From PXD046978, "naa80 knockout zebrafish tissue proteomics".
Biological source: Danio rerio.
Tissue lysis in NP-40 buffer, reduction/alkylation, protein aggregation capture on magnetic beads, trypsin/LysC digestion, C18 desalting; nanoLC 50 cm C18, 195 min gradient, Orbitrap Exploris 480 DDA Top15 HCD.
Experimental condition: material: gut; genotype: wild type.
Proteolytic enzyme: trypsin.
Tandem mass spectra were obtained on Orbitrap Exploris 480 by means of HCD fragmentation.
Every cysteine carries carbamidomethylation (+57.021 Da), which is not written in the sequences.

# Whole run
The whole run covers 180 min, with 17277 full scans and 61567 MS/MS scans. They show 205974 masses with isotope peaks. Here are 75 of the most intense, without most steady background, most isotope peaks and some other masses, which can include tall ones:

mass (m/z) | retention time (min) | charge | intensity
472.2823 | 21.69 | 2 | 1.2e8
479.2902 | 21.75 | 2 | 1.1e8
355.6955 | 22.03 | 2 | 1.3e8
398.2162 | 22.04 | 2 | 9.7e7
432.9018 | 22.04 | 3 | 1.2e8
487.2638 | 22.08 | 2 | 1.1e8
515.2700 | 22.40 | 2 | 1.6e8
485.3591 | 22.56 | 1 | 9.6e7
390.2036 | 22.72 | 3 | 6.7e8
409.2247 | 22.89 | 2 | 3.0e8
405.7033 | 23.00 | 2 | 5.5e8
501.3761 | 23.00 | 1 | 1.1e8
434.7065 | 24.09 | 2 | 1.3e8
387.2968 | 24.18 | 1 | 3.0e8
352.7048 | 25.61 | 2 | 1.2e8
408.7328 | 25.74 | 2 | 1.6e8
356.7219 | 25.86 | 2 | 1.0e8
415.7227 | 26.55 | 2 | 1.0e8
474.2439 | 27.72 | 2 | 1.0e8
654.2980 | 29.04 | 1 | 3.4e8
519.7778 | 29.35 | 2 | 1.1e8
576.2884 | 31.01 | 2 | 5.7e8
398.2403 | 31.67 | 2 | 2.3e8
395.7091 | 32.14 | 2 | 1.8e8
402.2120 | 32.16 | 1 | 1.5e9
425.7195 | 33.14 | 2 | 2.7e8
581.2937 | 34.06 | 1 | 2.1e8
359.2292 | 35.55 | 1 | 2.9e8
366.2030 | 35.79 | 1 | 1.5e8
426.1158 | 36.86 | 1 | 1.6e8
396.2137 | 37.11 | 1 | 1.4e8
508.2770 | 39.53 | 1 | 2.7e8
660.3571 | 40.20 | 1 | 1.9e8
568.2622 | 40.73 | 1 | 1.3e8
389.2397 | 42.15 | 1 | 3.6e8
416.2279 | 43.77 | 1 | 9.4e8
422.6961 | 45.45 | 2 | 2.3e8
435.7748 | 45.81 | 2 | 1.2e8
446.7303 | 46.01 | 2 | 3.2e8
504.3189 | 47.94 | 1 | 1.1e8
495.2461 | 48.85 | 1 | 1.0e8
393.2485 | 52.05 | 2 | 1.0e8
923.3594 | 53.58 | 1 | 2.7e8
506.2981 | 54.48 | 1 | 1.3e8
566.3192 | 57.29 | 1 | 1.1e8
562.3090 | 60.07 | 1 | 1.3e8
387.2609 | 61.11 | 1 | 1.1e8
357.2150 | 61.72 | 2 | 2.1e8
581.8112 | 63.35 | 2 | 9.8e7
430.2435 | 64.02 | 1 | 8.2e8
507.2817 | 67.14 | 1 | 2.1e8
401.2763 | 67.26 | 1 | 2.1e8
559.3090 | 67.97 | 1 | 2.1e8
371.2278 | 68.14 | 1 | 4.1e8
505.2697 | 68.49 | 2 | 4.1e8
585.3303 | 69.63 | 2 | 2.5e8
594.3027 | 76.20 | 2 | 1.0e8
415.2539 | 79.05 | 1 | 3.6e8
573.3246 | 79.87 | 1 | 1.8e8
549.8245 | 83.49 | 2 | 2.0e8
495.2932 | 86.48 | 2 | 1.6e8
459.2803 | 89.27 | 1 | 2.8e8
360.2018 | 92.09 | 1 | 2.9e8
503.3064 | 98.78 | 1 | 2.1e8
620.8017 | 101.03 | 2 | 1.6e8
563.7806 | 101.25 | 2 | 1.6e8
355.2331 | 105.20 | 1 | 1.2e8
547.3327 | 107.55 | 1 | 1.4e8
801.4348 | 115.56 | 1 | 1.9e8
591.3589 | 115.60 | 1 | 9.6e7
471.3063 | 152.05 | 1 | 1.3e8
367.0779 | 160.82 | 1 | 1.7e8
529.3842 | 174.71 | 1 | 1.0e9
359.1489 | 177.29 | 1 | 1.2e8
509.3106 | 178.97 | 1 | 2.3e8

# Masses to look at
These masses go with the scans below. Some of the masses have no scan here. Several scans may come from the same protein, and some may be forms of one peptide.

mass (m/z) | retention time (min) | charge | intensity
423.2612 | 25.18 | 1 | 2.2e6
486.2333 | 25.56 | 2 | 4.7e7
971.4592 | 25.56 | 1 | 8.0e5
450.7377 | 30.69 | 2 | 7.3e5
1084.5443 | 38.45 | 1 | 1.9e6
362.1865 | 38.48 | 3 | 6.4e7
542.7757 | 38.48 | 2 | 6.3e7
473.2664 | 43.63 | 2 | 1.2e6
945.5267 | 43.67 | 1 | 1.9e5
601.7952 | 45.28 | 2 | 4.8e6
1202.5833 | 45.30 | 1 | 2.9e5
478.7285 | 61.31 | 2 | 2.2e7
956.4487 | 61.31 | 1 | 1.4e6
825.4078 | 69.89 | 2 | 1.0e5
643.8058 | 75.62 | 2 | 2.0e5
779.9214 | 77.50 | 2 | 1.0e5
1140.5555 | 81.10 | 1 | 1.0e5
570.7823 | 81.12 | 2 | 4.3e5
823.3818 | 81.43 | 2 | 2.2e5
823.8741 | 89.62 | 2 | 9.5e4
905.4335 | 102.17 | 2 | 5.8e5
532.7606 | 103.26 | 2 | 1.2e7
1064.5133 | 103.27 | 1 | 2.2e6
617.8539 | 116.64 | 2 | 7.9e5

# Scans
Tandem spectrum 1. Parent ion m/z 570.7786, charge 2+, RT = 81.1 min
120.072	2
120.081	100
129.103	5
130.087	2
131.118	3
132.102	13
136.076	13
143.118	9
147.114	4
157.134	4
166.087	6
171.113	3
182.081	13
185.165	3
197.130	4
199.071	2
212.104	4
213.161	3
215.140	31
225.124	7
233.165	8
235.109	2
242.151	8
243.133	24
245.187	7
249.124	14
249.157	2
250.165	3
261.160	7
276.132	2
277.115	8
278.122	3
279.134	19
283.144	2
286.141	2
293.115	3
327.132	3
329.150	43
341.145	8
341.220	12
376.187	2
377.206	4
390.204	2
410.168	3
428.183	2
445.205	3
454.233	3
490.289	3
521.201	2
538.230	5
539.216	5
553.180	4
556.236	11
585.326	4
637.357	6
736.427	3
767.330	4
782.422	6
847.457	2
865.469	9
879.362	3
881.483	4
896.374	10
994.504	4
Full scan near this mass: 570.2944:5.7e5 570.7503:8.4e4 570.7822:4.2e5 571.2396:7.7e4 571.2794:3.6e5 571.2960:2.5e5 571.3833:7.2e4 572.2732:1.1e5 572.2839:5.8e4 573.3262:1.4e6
Peak identities:
y1+: 132.102
b2+: 212.104
y2+: 245.187
b3+: 327.132
b4-H2O+: 410.168
b4+: 428.183
b5-H2O+: 538.230
b5-NH3+: 539.216
b5+: 556.236
y6+: 585.326
b8+: 767.330
b9-NH3+: 879.362
b9+: 896.374
Proposed peptide: NPDTQPGGELL
Match confidence: very likely, 85%

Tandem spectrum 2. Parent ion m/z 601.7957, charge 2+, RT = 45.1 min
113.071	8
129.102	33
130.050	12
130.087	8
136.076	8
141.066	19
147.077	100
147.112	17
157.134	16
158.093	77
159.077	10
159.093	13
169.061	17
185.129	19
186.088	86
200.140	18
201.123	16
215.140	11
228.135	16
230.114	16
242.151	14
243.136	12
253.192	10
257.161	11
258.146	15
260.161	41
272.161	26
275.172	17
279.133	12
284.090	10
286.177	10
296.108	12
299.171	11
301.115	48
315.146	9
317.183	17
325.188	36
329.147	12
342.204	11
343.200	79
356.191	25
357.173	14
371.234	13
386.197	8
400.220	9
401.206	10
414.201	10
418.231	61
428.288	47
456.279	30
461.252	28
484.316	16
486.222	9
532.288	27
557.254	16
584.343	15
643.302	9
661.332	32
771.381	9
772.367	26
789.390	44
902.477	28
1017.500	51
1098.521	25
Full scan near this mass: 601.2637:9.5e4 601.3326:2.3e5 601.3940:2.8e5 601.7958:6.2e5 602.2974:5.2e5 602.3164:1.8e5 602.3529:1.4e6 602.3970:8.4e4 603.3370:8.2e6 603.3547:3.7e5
Peak identities:
y1-H2O+: 129.102
y1-NH3+: 130.087
y1+: 147.112
a2+: 158.093
imm. W: 159.093
b2-NH3+: 169.061
b2+: 186.088
y2-H2O+: 257.161
y2-NH3+: 258.146
y2+: 275.172
b3-NH3+: 284.090
b3+: 301.115
internal-QEA: 329.147
y6-H2O++: 386.197
b4+: 414.201
y3+: 461.252
internal-DIQE: 486.222
y4+: 532.288
y5+: 661.332
y6-H2O+: 771.381
y6-NH3+: 772.367
y6+: 789.390
y7+: 902.477
y8+: 1017.500
Proposed peptide: NADIQEAWQK
Match confidence: near certain, 99%

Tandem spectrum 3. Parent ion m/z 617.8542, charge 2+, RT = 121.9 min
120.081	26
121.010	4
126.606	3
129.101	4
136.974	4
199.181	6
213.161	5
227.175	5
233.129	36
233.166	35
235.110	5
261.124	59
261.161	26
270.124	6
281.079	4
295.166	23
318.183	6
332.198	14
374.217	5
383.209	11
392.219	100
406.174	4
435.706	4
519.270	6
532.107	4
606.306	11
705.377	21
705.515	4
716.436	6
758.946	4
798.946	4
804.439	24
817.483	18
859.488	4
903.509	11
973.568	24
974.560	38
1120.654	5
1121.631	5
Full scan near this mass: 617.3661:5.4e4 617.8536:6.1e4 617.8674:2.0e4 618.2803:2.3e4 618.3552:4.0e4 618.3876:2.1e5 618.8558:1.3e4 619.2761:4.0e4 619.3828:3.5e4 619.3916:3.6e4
Peak identities:
imm. F: 120.081
a2+: 233.166
b2+: 261.161
b3+: 332.198
y4+: 519.270
y5+: 606.306
y6+: 705.377
b7+: 716.436
y7+: 804.439
y8+: 903.509
y9+: 974.560
Proposed peptide: FLAVVVSALCR
Match confidence: near certain, 99%

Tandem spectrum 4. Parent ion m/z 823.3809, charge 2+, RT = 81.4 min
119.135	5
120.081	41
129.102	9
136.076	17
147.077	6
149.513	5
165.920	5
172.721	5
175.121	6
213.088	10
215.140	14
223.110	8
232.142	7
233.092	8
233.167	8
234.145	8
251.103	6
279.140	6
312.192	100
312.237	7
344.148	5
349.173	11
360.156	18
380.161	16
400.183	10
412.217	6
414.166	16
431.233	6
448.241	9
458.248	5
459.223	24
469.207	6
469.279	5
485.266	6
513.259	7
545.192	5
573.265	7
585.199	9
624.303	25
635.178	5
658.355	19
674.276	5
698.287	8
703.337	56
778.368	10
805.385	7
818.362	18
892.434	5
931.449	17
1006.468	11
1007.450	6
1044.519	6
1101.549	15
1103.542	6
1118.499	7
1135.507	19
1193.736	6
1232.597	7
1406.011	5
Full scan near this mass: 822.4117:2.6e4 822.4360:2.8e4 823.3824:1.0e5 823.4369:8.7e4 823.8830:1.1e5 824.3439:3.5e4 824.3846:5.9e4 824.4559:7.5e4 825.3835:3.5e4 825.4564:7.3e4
Peak identities:
imm. F: 120.081
y1-H2O+: 129.102
imm. Y: 136.076
a2+: 223.110
b2-H2O+: 233.092
y2+: 234.145
b2+: 251.103
y3+: 349.173
b3-H2O+: 380.161
y4+: 448.241
y6-H2O+: 703.337
y9+: 1006.468
y10+: 1135.507
Proposed peptide: YSFIENNGCLVDSK
Match confidence: near certain, 99%

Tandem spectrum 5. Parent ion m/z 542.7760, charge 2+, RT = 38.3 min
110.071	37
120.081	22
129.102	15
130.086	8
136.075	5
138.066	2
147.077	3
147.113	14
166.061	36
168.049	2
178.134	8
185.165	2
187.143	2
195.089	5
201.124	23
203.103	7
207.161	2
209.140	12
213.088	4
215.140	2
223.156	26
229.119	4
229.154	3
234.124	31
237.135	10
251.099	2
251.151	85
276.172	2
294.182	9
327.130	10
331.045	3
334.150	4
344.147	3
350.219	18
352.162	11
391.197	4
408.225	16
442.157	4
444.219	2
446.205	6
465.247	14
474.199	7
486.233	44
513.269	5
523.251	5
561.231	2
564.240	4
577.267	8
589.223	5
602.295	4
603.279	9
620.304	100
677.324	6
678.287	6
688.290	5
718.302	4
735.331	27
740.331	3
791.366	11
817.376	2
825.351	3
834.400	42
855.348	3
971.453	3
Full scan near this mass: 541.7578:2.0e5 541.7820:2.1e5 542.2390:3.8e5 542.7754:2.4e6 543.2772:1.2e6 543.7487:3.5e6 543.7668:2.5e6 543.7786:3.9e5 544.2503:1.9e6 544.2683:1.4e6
Peak identities:
imm. H: 110.071
imm. F: 120.081
y1-H2O+: 129.102
y1-NH3+: 130.086
y1+: 147.113
internal-HV-CO: 209.140
internal-DP: 213.088
a2+: 223.156
internal-HV: 237.135
b2+: 251.151
y2-H2O+: 276.172
y2+: 294.182
internal-PDN: 327.130
b3+: 350.219
internal-HVD: 352.162
y3-NH3+: 391.197
y3+: 408.225
internal-DPDN: 442.157
b4+: 465.247
internal-PDNF: 474.199
y8++: 486.233
y4+: 523.251
y5-H2O+: 602.295
y5-NH3+: 603.279
y5+: 620.304
b6+: 677.324
y6-NH3+: 718.302
y6+: 735.331
b7+: 791.366
y7-NH3+: 817.376
y7+: 834.400
y8+: 971.453
Proposed peptide: LHVDPDNFK
Match confidence: near certain, 99%

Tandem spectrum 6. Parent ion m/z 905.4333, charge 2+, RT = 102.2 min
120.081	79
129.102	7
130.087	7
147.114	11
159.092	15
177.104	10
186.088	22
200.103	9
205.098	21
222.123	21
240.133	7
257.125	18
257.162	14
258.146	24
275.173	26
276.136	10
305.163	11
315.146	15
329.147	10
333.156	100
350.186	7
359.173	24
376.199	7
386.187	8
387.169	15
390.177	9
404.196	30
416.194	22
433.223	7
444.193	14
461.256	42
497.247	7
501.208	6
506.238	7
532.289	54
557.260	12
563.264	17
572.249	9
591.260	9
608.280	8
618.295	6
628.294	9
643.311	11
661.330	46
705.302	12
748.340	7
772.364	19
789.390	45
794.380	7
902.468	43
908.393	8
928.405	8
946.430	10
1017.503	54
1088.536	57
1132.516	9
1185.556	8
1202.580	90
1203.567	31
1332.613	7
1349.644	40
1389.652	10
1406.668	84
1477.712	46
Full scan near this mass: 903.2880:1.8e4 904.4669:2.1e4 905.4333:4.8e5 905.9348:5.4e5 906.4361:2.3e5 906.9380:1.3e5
Compared with scan 2, the neutral mass is about 607.28 Da heavier. The peaks in common include scan 2's y1+, y2+, y3+, y4+, y5+, y6+, y7+ and y8+. Shifted by that mass: that scan's b3+ to 908.393 (b9+ here).
Peak identities:
imm. F: 120.081
y1-H2O+: 129.102
y1-NH3+: 130.087
y1+: 147.114
imm. W: 159.092
a2+: 177.104
internal-GQ: 186.088
internal-QA: 200.103
b2+: 205.098
internal-GQA: 257.125
y2-H2O+: 257.162
y2-NH3+: 258.146
y2+: 275.173
internal-AGF: 276.136
a3+: 305.163
b3-H2O+: 315.146
internal-QEA: 329.147
b3+: 333.156
a4+: 376.199
b4-H2O+: 386.187
b4-NH3+: 387.169
internal-AGFN: 390.177
b4+: 404.196
b5-NH3+: 444.193
y3+: 461.256
y4+: 532.289
b6-NH3+: 591.260
b6+: 608.280
y5-H2O+: 643.311
y5+: 661.330
b7-NH3+: 705.302
y6-NH3+: 772.364
y6+: 789.390
y14-H2O++: 794.380
y7+: 902.468
b9+: 908.393
y8+: 1017.503
y9+: 1088.536
b11-NH3+: 1132.516
y10-NH3+: 1185.556
y10+: 1202.580
y11-NH3+: 1332.613
y11+: 1349.644
y12-NH3+: 1389.652
y12+: 1406.668
y13+: 1477.712
Proposed peptide: FGQAGFNADIQEAWQK
Match confidence: near certain, 99%

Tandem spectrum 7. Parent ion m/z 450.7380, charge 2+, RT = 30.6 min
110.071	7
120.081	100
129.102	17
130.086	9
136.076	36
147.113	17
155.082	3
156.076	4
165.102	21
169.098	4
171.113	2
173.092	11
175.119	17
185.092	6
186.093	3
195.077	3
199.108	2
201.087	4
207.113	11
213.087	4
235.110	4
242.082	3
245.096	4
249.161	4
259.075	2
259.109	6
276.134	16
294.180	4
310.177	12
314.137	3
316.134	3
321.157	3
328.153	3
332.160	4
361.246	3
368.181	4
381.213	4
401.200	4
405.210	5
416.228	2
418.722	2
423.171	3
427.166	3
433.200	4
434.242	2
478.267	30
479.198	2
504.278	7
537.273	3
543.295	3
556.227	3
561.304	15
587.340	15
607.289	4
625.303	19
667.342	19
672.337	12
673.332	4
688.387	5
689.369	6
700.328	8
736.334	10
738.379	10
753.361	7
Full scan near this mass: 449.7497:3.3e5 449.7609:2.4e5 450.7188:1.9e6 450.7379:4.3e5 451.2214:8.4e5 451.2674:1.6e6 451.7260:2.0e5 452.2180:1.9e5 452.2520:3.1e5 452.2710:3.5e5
Peak identities:
y1-H2O+: 129.102
y1-NH3+: 130.086
y1+: 147.113
a2+: 185.092
b2-H2O+: 195.077
b2+: 213.087
b3+: 314.137
y3+: 361.246
y5+: 587.340
y6+: 688.387
Proposed peptide: DPTPETLK
Match confidence: toss-up, 45%

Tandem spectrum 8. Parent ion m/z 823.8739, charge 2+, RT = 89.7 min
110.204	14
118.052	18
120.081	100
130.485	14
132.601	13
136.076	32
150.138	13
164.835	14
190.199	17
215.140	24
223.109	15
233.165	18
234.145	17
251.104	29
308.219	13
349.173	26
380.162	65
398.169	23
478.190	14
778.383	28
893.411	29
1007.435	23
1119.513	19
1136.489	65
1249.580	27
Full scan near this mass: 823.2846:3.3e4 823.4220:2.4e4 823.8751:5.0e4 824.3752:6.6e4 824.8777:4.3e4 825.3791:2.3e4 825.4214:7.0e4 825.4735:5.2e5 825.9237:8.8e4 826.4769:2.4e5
Relative to scan 4, this peptide measures about 0.99 Da heavier. The peaks in common include scan 4's b2+, y2+ and y3+. Moved by the same mass: scan 4's y9+ to 1007.435, y10+ to 1136.489.
Peak identities:
imm. F: 120.081
imm. Y: 136.076
a2+: 223.109
y2+: 234.145
b2+: 251.104
y3+: 349.173
b3-H2O+: 380.162
b3+: 398.169
y7+: 778.383
y8+: 893.411
y9+: 1007.435
y10+: 1136.489
y11+: 1249.580
Proposed peptide: YSFIENN(deam)GCLVDSK
Match confidence: near certain, 98%

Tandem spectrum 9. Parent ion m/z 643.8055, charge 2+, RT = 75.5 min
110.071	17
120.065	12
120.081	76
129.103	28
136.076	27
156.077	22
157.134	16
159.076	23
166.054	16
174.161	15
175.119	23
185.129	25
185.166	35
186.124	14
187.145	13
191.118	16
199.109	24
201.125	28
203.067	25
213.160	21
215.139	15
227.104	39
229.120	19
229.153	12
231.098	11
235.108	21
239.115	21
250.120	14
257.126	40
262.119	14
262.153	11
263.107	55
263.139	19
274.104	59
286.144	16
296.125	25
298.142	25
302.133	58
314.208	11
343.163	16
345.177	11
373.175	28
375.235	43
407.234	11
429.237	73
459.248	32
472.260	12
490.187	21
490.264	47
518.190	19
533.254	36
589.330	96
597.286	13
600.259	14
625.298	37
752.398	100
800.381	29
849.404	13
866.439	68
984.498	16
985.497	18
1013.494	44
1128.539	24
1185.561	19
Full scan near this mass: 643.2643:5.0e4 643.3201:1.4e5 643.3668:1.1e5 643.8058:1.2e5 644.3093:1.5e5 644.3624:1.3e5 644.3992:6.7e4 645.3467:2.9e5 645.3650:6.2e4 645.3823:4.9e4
Peak identities:
imm. F: 120.081
imm. Y: 136.076
b2+: 159.076
y1+: 175.119
y2+: 262.153
b3+: 274.104
y3+: 375.235
y4-H2O+: 472.260
y4+: 490.264
b5-NH3+: 518.190
y5+: 589.330
y6+: 752.398
y7-NH3+: 849.404
y7+: 866.439
y8+: 1013.494
y9+: 1128.539
y10+: 1185.561
Proposed peptide: TGDFNYVDISR
Match confidence: near certain, 99%

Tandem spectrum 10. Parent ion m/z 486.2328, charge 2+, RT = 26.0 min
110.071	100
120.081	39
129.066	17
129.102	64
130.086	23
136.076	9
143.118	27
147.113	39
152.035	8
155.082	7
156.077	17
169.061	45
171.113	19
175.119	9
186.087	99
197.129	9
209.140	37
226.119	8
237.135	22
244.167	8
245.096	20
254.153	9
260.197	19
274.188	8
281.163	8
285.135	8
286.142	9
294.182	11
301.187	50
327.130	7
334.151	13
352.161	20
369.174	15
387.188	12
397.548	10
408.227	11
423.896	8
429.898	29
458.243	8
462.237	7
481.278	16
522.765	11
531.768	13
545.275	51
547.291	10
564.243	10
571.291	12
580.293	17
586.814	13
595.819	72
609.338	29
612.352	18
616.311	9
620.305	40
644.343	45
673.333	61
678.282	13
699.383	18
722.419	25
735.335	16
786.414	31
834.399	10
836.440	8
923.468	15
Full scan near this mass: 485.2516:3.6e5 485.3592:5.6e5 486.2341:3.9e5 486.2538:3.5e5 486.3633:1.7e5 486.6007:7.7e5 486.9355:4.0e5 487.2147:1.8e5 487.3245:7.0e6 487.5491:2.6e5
Against scan 5, this peptide measures about 113.09 Da lighter. The peaks in common include scan 5's y1+, y2+, y3+, y5+, y6+ and y7+. Moved by the same mass: that scan's b3+ to 237.135 (b2+ here), b4+ to 352.161 (b3+ here), b6+ to 564.243 (b5+ here), b7+ to 678.282 (b6+ here).
Peak identities:
imm. H: 110.071
imm. F: 120.081
y1-H2O+: 129.102
y1-NH3+: 130.086
y1+: 147.113
a2+: 209.140
b2+: 237.135
y2+: 294.182
internal-PDN: 327.130
b3-H2O+: 334.151
b3+: 352.161
y3+: 408.227
b5+: 564.243
y5+: 620.305
b6+: 678.282
y6+: 735.335
y7+: 834.399
Proposed peptide: HVDPDNFK
Match confidence: near certain, 99%

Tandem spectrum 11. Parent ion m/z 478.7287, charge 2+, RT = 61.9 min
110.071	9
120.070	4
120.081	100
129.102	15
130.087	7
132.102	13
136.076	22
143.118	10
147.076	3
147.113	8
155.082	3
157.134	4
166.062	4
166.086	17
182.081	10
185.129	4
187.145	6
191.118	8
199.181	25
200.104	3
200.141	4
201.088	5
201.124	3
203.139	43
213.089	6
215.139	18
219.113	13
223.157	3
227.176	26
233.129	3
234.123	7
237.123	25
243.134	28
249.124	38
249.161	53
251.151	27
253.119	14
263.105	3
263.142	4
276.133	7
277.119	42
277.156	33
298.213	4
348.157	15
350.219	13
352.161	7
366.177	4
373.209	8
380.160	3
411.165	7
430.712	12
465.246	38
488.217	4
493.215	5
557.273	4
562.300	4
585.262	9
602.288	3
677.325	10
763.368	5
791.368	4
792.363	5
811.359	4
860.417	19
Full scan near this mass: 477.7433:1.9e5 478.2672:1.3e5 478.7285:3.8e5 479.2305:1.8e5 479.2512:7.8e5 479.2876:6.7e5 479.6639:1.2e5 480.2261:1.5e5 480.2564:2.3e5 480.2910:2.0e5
Compared with scan 5, this peptide measures about 128.09 Da lighter. The peaks in common include that scan's b2+, b3+, b4+, b6+ and b7+. Moved by the same mass: that scan's y2+ to 166.086 (y1+ here).
Peak identities:
imm. H: 110.071
imm. F: 120.081
y1+: 166.086
a2+: 223.157
b4++: 233.129
b2+: 251.151
y2-NH3+: 263.105
b3+: 350.219
internal-HVD: 352.161
b4+: 465.246
b5+: 562.300
b6+: 677.325
b7+: 791.368
Proposed peptide: LHVDPDNF
Match confidence: near certain, 98%

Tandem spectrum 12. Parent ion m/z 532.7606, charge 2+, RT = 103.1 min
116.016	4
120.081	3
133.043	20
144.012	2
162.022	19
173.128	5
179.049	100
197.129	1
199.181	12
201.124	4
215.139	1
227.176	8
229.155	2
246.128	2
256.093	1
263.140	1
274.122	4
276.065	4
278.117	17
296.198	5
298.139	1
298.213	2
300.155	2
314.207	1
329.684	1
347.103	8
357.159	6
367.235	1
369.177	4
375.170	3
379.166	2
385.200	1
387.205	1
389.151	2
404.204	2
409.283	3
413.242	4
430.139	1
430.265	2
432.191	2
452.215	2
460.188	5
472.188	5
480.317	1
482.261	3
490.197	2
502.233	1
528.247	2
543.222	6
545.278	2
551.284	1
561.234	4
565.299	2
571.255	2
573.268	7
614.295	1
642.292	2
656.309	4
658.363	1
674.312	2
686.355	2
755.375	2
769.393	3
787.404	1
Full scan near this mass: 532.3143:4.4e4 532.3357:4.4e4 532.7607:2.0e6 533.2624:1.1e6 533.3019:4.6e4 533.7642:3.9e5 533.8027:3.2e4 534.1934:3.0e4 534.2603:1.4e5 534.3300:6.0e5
Peak identities:
imm. C(cam): 133.043
internal-TV-CO: 173.128
y1+: 179.049
internal-IT-H2O: 197.129
a2+: 199.181
internal-TV: 201.124
internal-IT: 215.139
b2+: 227.176
internal-CI-CO: 246.128
internal-CI: 274.122
internal-DC: 276.065
y2+: 278.117
internal-ITV-H2O: 296.198
b3+: 298.213
internal-LAD: 300.155
internal-ITV: 314.207
internal-ADC: 347.103
internal-CIT-H2O: 357.159
internal-CIT: 375.170
y3+: 379.166
internal-DCI: 389.151
b4+: 413.242
internal-LADC: 460.188
internal-DCIT: 490.197
a5+: 545.278
b5+: 573.268
a6+: 658.363
b6+: 686.355
b7-H2O+: 769.393
b7+: 787.404
Proposed peptide: LLADCITVC
Match confidence: near certain, 99%

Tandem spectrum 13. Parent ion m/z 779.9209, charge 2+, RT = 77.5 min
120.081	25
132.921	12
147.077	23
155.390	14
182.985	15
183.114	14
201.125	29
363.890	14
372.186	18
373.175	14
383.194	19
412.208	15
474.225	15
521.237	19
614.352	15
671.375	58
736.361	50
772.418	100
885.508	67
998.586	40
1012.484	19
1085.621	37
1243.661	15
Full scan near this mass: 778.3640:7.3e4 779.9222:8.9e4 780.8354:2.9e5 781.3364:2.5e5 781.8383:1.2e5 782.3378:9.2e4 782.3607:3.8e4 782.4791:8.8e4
Peak identities:
internal-SL-H2O: 183.114
internal-SL: 201.125
b4+: 373.175
b5+: 474.225
y6+: 614.352
y7+: 671.375
y8+: 772.418
y9+: 885.508
y10+: 998.586
y11+: 1085.621
Proposed peptide: VDTGTSLITGPAAEVK
Match confidence: very likely, 90%

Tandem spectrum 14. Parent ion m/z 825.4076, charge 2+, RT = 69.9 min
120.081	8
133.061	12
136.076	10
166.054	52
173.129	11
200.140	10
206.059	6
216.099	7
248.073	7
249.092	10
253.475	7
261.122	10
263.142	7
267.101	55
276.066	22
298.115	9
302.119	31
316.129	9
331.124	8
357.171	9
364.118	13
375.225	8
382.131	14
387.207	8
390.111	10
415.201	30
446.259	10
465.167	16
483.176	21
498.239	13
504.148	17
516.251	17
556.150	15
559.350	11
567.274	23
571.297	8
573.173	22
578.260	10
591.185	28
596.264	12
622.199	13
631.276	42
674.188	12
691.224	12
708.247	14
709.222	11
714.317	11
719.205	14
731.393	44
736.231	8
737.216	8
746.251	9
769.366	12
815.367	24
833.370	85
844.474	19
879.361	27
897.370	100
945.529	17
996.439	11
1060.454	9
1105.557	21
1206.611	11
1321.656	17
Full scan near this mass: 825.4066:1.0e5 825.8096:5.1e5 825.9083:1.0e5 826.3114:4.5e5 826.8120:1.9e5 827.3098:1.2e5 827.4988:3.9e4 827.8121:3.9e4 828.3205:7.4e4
Peak identities:
a2+: 173.129
y3+: 375.225
y4+: 446.259
y5+: 559.350
y7+: 731.393
y8+: 844.474
y9+: 945.529
y10+: 1105.557
y11+: 1206.611
y12+: 1321.656
Proposed peptide: LSQDTCTIGDIAVEK
Match confidence: very likely, 90%

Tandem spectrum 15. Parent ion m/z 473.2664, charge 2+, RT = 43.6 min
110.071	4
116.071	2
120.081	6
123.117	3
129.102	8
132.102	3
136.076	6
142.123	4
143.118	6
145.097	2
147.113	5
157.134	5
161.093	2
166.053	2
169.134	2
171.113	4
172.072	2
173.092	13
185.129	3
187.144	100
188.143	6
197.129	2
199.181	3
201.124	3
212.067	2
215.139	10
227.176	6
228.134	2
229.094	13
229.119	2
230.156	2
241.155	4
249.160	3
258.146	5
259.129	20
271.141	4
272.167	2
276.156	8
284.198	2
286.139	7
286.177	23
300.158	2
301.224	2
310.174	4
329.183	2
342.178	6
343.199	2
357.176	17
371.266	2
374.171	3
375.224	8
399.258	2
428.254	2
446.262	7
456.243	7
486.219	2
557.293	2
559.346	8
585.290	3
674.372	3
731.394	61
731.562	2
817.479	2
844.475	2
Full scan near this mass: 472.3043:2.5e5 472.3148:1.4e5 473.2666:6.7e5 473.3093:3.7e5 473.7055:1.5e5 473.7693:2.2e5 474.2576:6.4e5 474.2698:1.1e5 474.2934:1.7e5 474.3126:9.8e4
Against scan 14, this peptide measures about 704.28 Da lighter. The peaks in common include that scan's y3+, y4+, y5+, y7+ and y8+.
Peak identities:
y1-H2O+: 129.102
internal-IG-CO: 143.118
y1+: 147.113
internal-IA-CO: 157.134
internal-IG: 171.113
internal-IA: 185.129
a2+: 187.144
b2-H2O+: 197.129
internal-DI-CO: 201.124
b2+: 215.139
internal-DI: 229.119
y2-H2O+: 258.146
y2-NH3+: 259.129
y2+: 276.156
internal-IAV: 284.198
internal-IGD: 286.139
internal-DIA: 300.158
internal-GDIA: 357.176
y3+: 375.224
y4-H2O+: 428.254
y4+: 446.262
y5+: 559.346
y6+: 674.372
y7+: 731.394
y8+: 844.475
Proposed peptide: TIGDIAVEK
Match confidence: near certain, 99%

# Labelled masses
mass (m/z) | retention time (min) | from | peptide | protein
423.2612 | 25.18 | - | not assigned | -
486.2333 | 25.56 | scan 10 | HVDPDNFK | ba2 (or a close relative)
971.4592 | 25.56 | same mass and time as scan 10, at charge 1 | HVDPDNFK | ba2 (or a close relative)
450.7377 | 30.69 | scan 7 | DPTPETLK (only a guess) | ctsd, if the peptide is right
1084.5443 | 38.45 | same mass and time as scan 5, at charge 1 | LHVDPDNFK | ba2 (or a close relative)
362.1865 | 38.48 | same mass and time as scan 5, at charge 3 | LHVDPDNFK | ba2 (or a close relative)
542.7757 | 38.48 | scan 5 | LHVDPDNFK | ba2 (or a close relative)
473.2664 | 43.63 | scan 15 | TIGDIAVEK | ctsd
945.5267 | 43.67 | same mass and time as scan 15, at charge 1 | TIGDIAVEK | ctsd
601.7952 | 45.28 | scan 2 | NADIQEAWQK | ba2 (or a close relative)
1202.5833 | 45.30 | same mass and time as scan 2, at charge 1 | NADIQEAWQK | ba2 (or a close relative)
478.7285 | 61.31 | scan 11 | LHVDPDNF | ba2 (or a close relative)
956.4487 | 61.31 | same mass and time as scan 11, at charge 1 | LHVDPDNF | ba2 (or a close relative)
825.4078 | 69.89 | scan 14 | LSQDTCTIGDIAVEK | ctsd
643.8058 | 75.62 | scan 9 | TGDFNYVDISR | ctsd
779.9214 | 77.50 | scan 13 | VDTGTSLITGPAAEVK | ctsd
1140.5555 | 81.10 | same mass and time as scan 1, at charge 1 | NPDTQPGGELL | ctsd
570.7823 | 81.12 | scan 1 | NPDTQPGGELL | ctsd
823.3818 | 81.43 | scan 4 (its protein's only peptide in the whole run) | YSFIENNGCLVDSK | zp3e (rests on one peptide)
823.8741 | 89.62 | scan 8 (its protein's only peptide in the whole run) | YSFIENN(deam)GCLVDSK | zp3e (rests on one peptide)
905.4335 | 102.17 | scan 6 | FGQAGFNADIQEAWQK | ba2 (or a close relative)
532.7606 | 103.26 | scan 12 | LLADCITVC | ba2 (or a close relative)
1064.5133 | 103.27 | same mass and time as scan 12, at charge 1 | LLADCITVC | ba2 (or a close relative)
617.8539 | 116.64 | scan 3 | FLAVVVSALCR | ba2 (or a close relative)

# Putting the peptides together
- Scans 1, 9, 13, 14 and 15: 5 peptides of Cathepsin D (ctsd, Q8AWD9). These scans cover residues 148-162, 222-232, 242-252 and 280-295 of its 398 residues. Scan 7 may belong here too.
- Scans 2, 3, 5, 6, 10, 11 and 12: 7 peptides of Hemoglobin subunit beta-2 (ba2, Q90485). These scans cover residues 97-114 and 119-145 of its 148 residues. 3 of the peptides could also come from a close relative.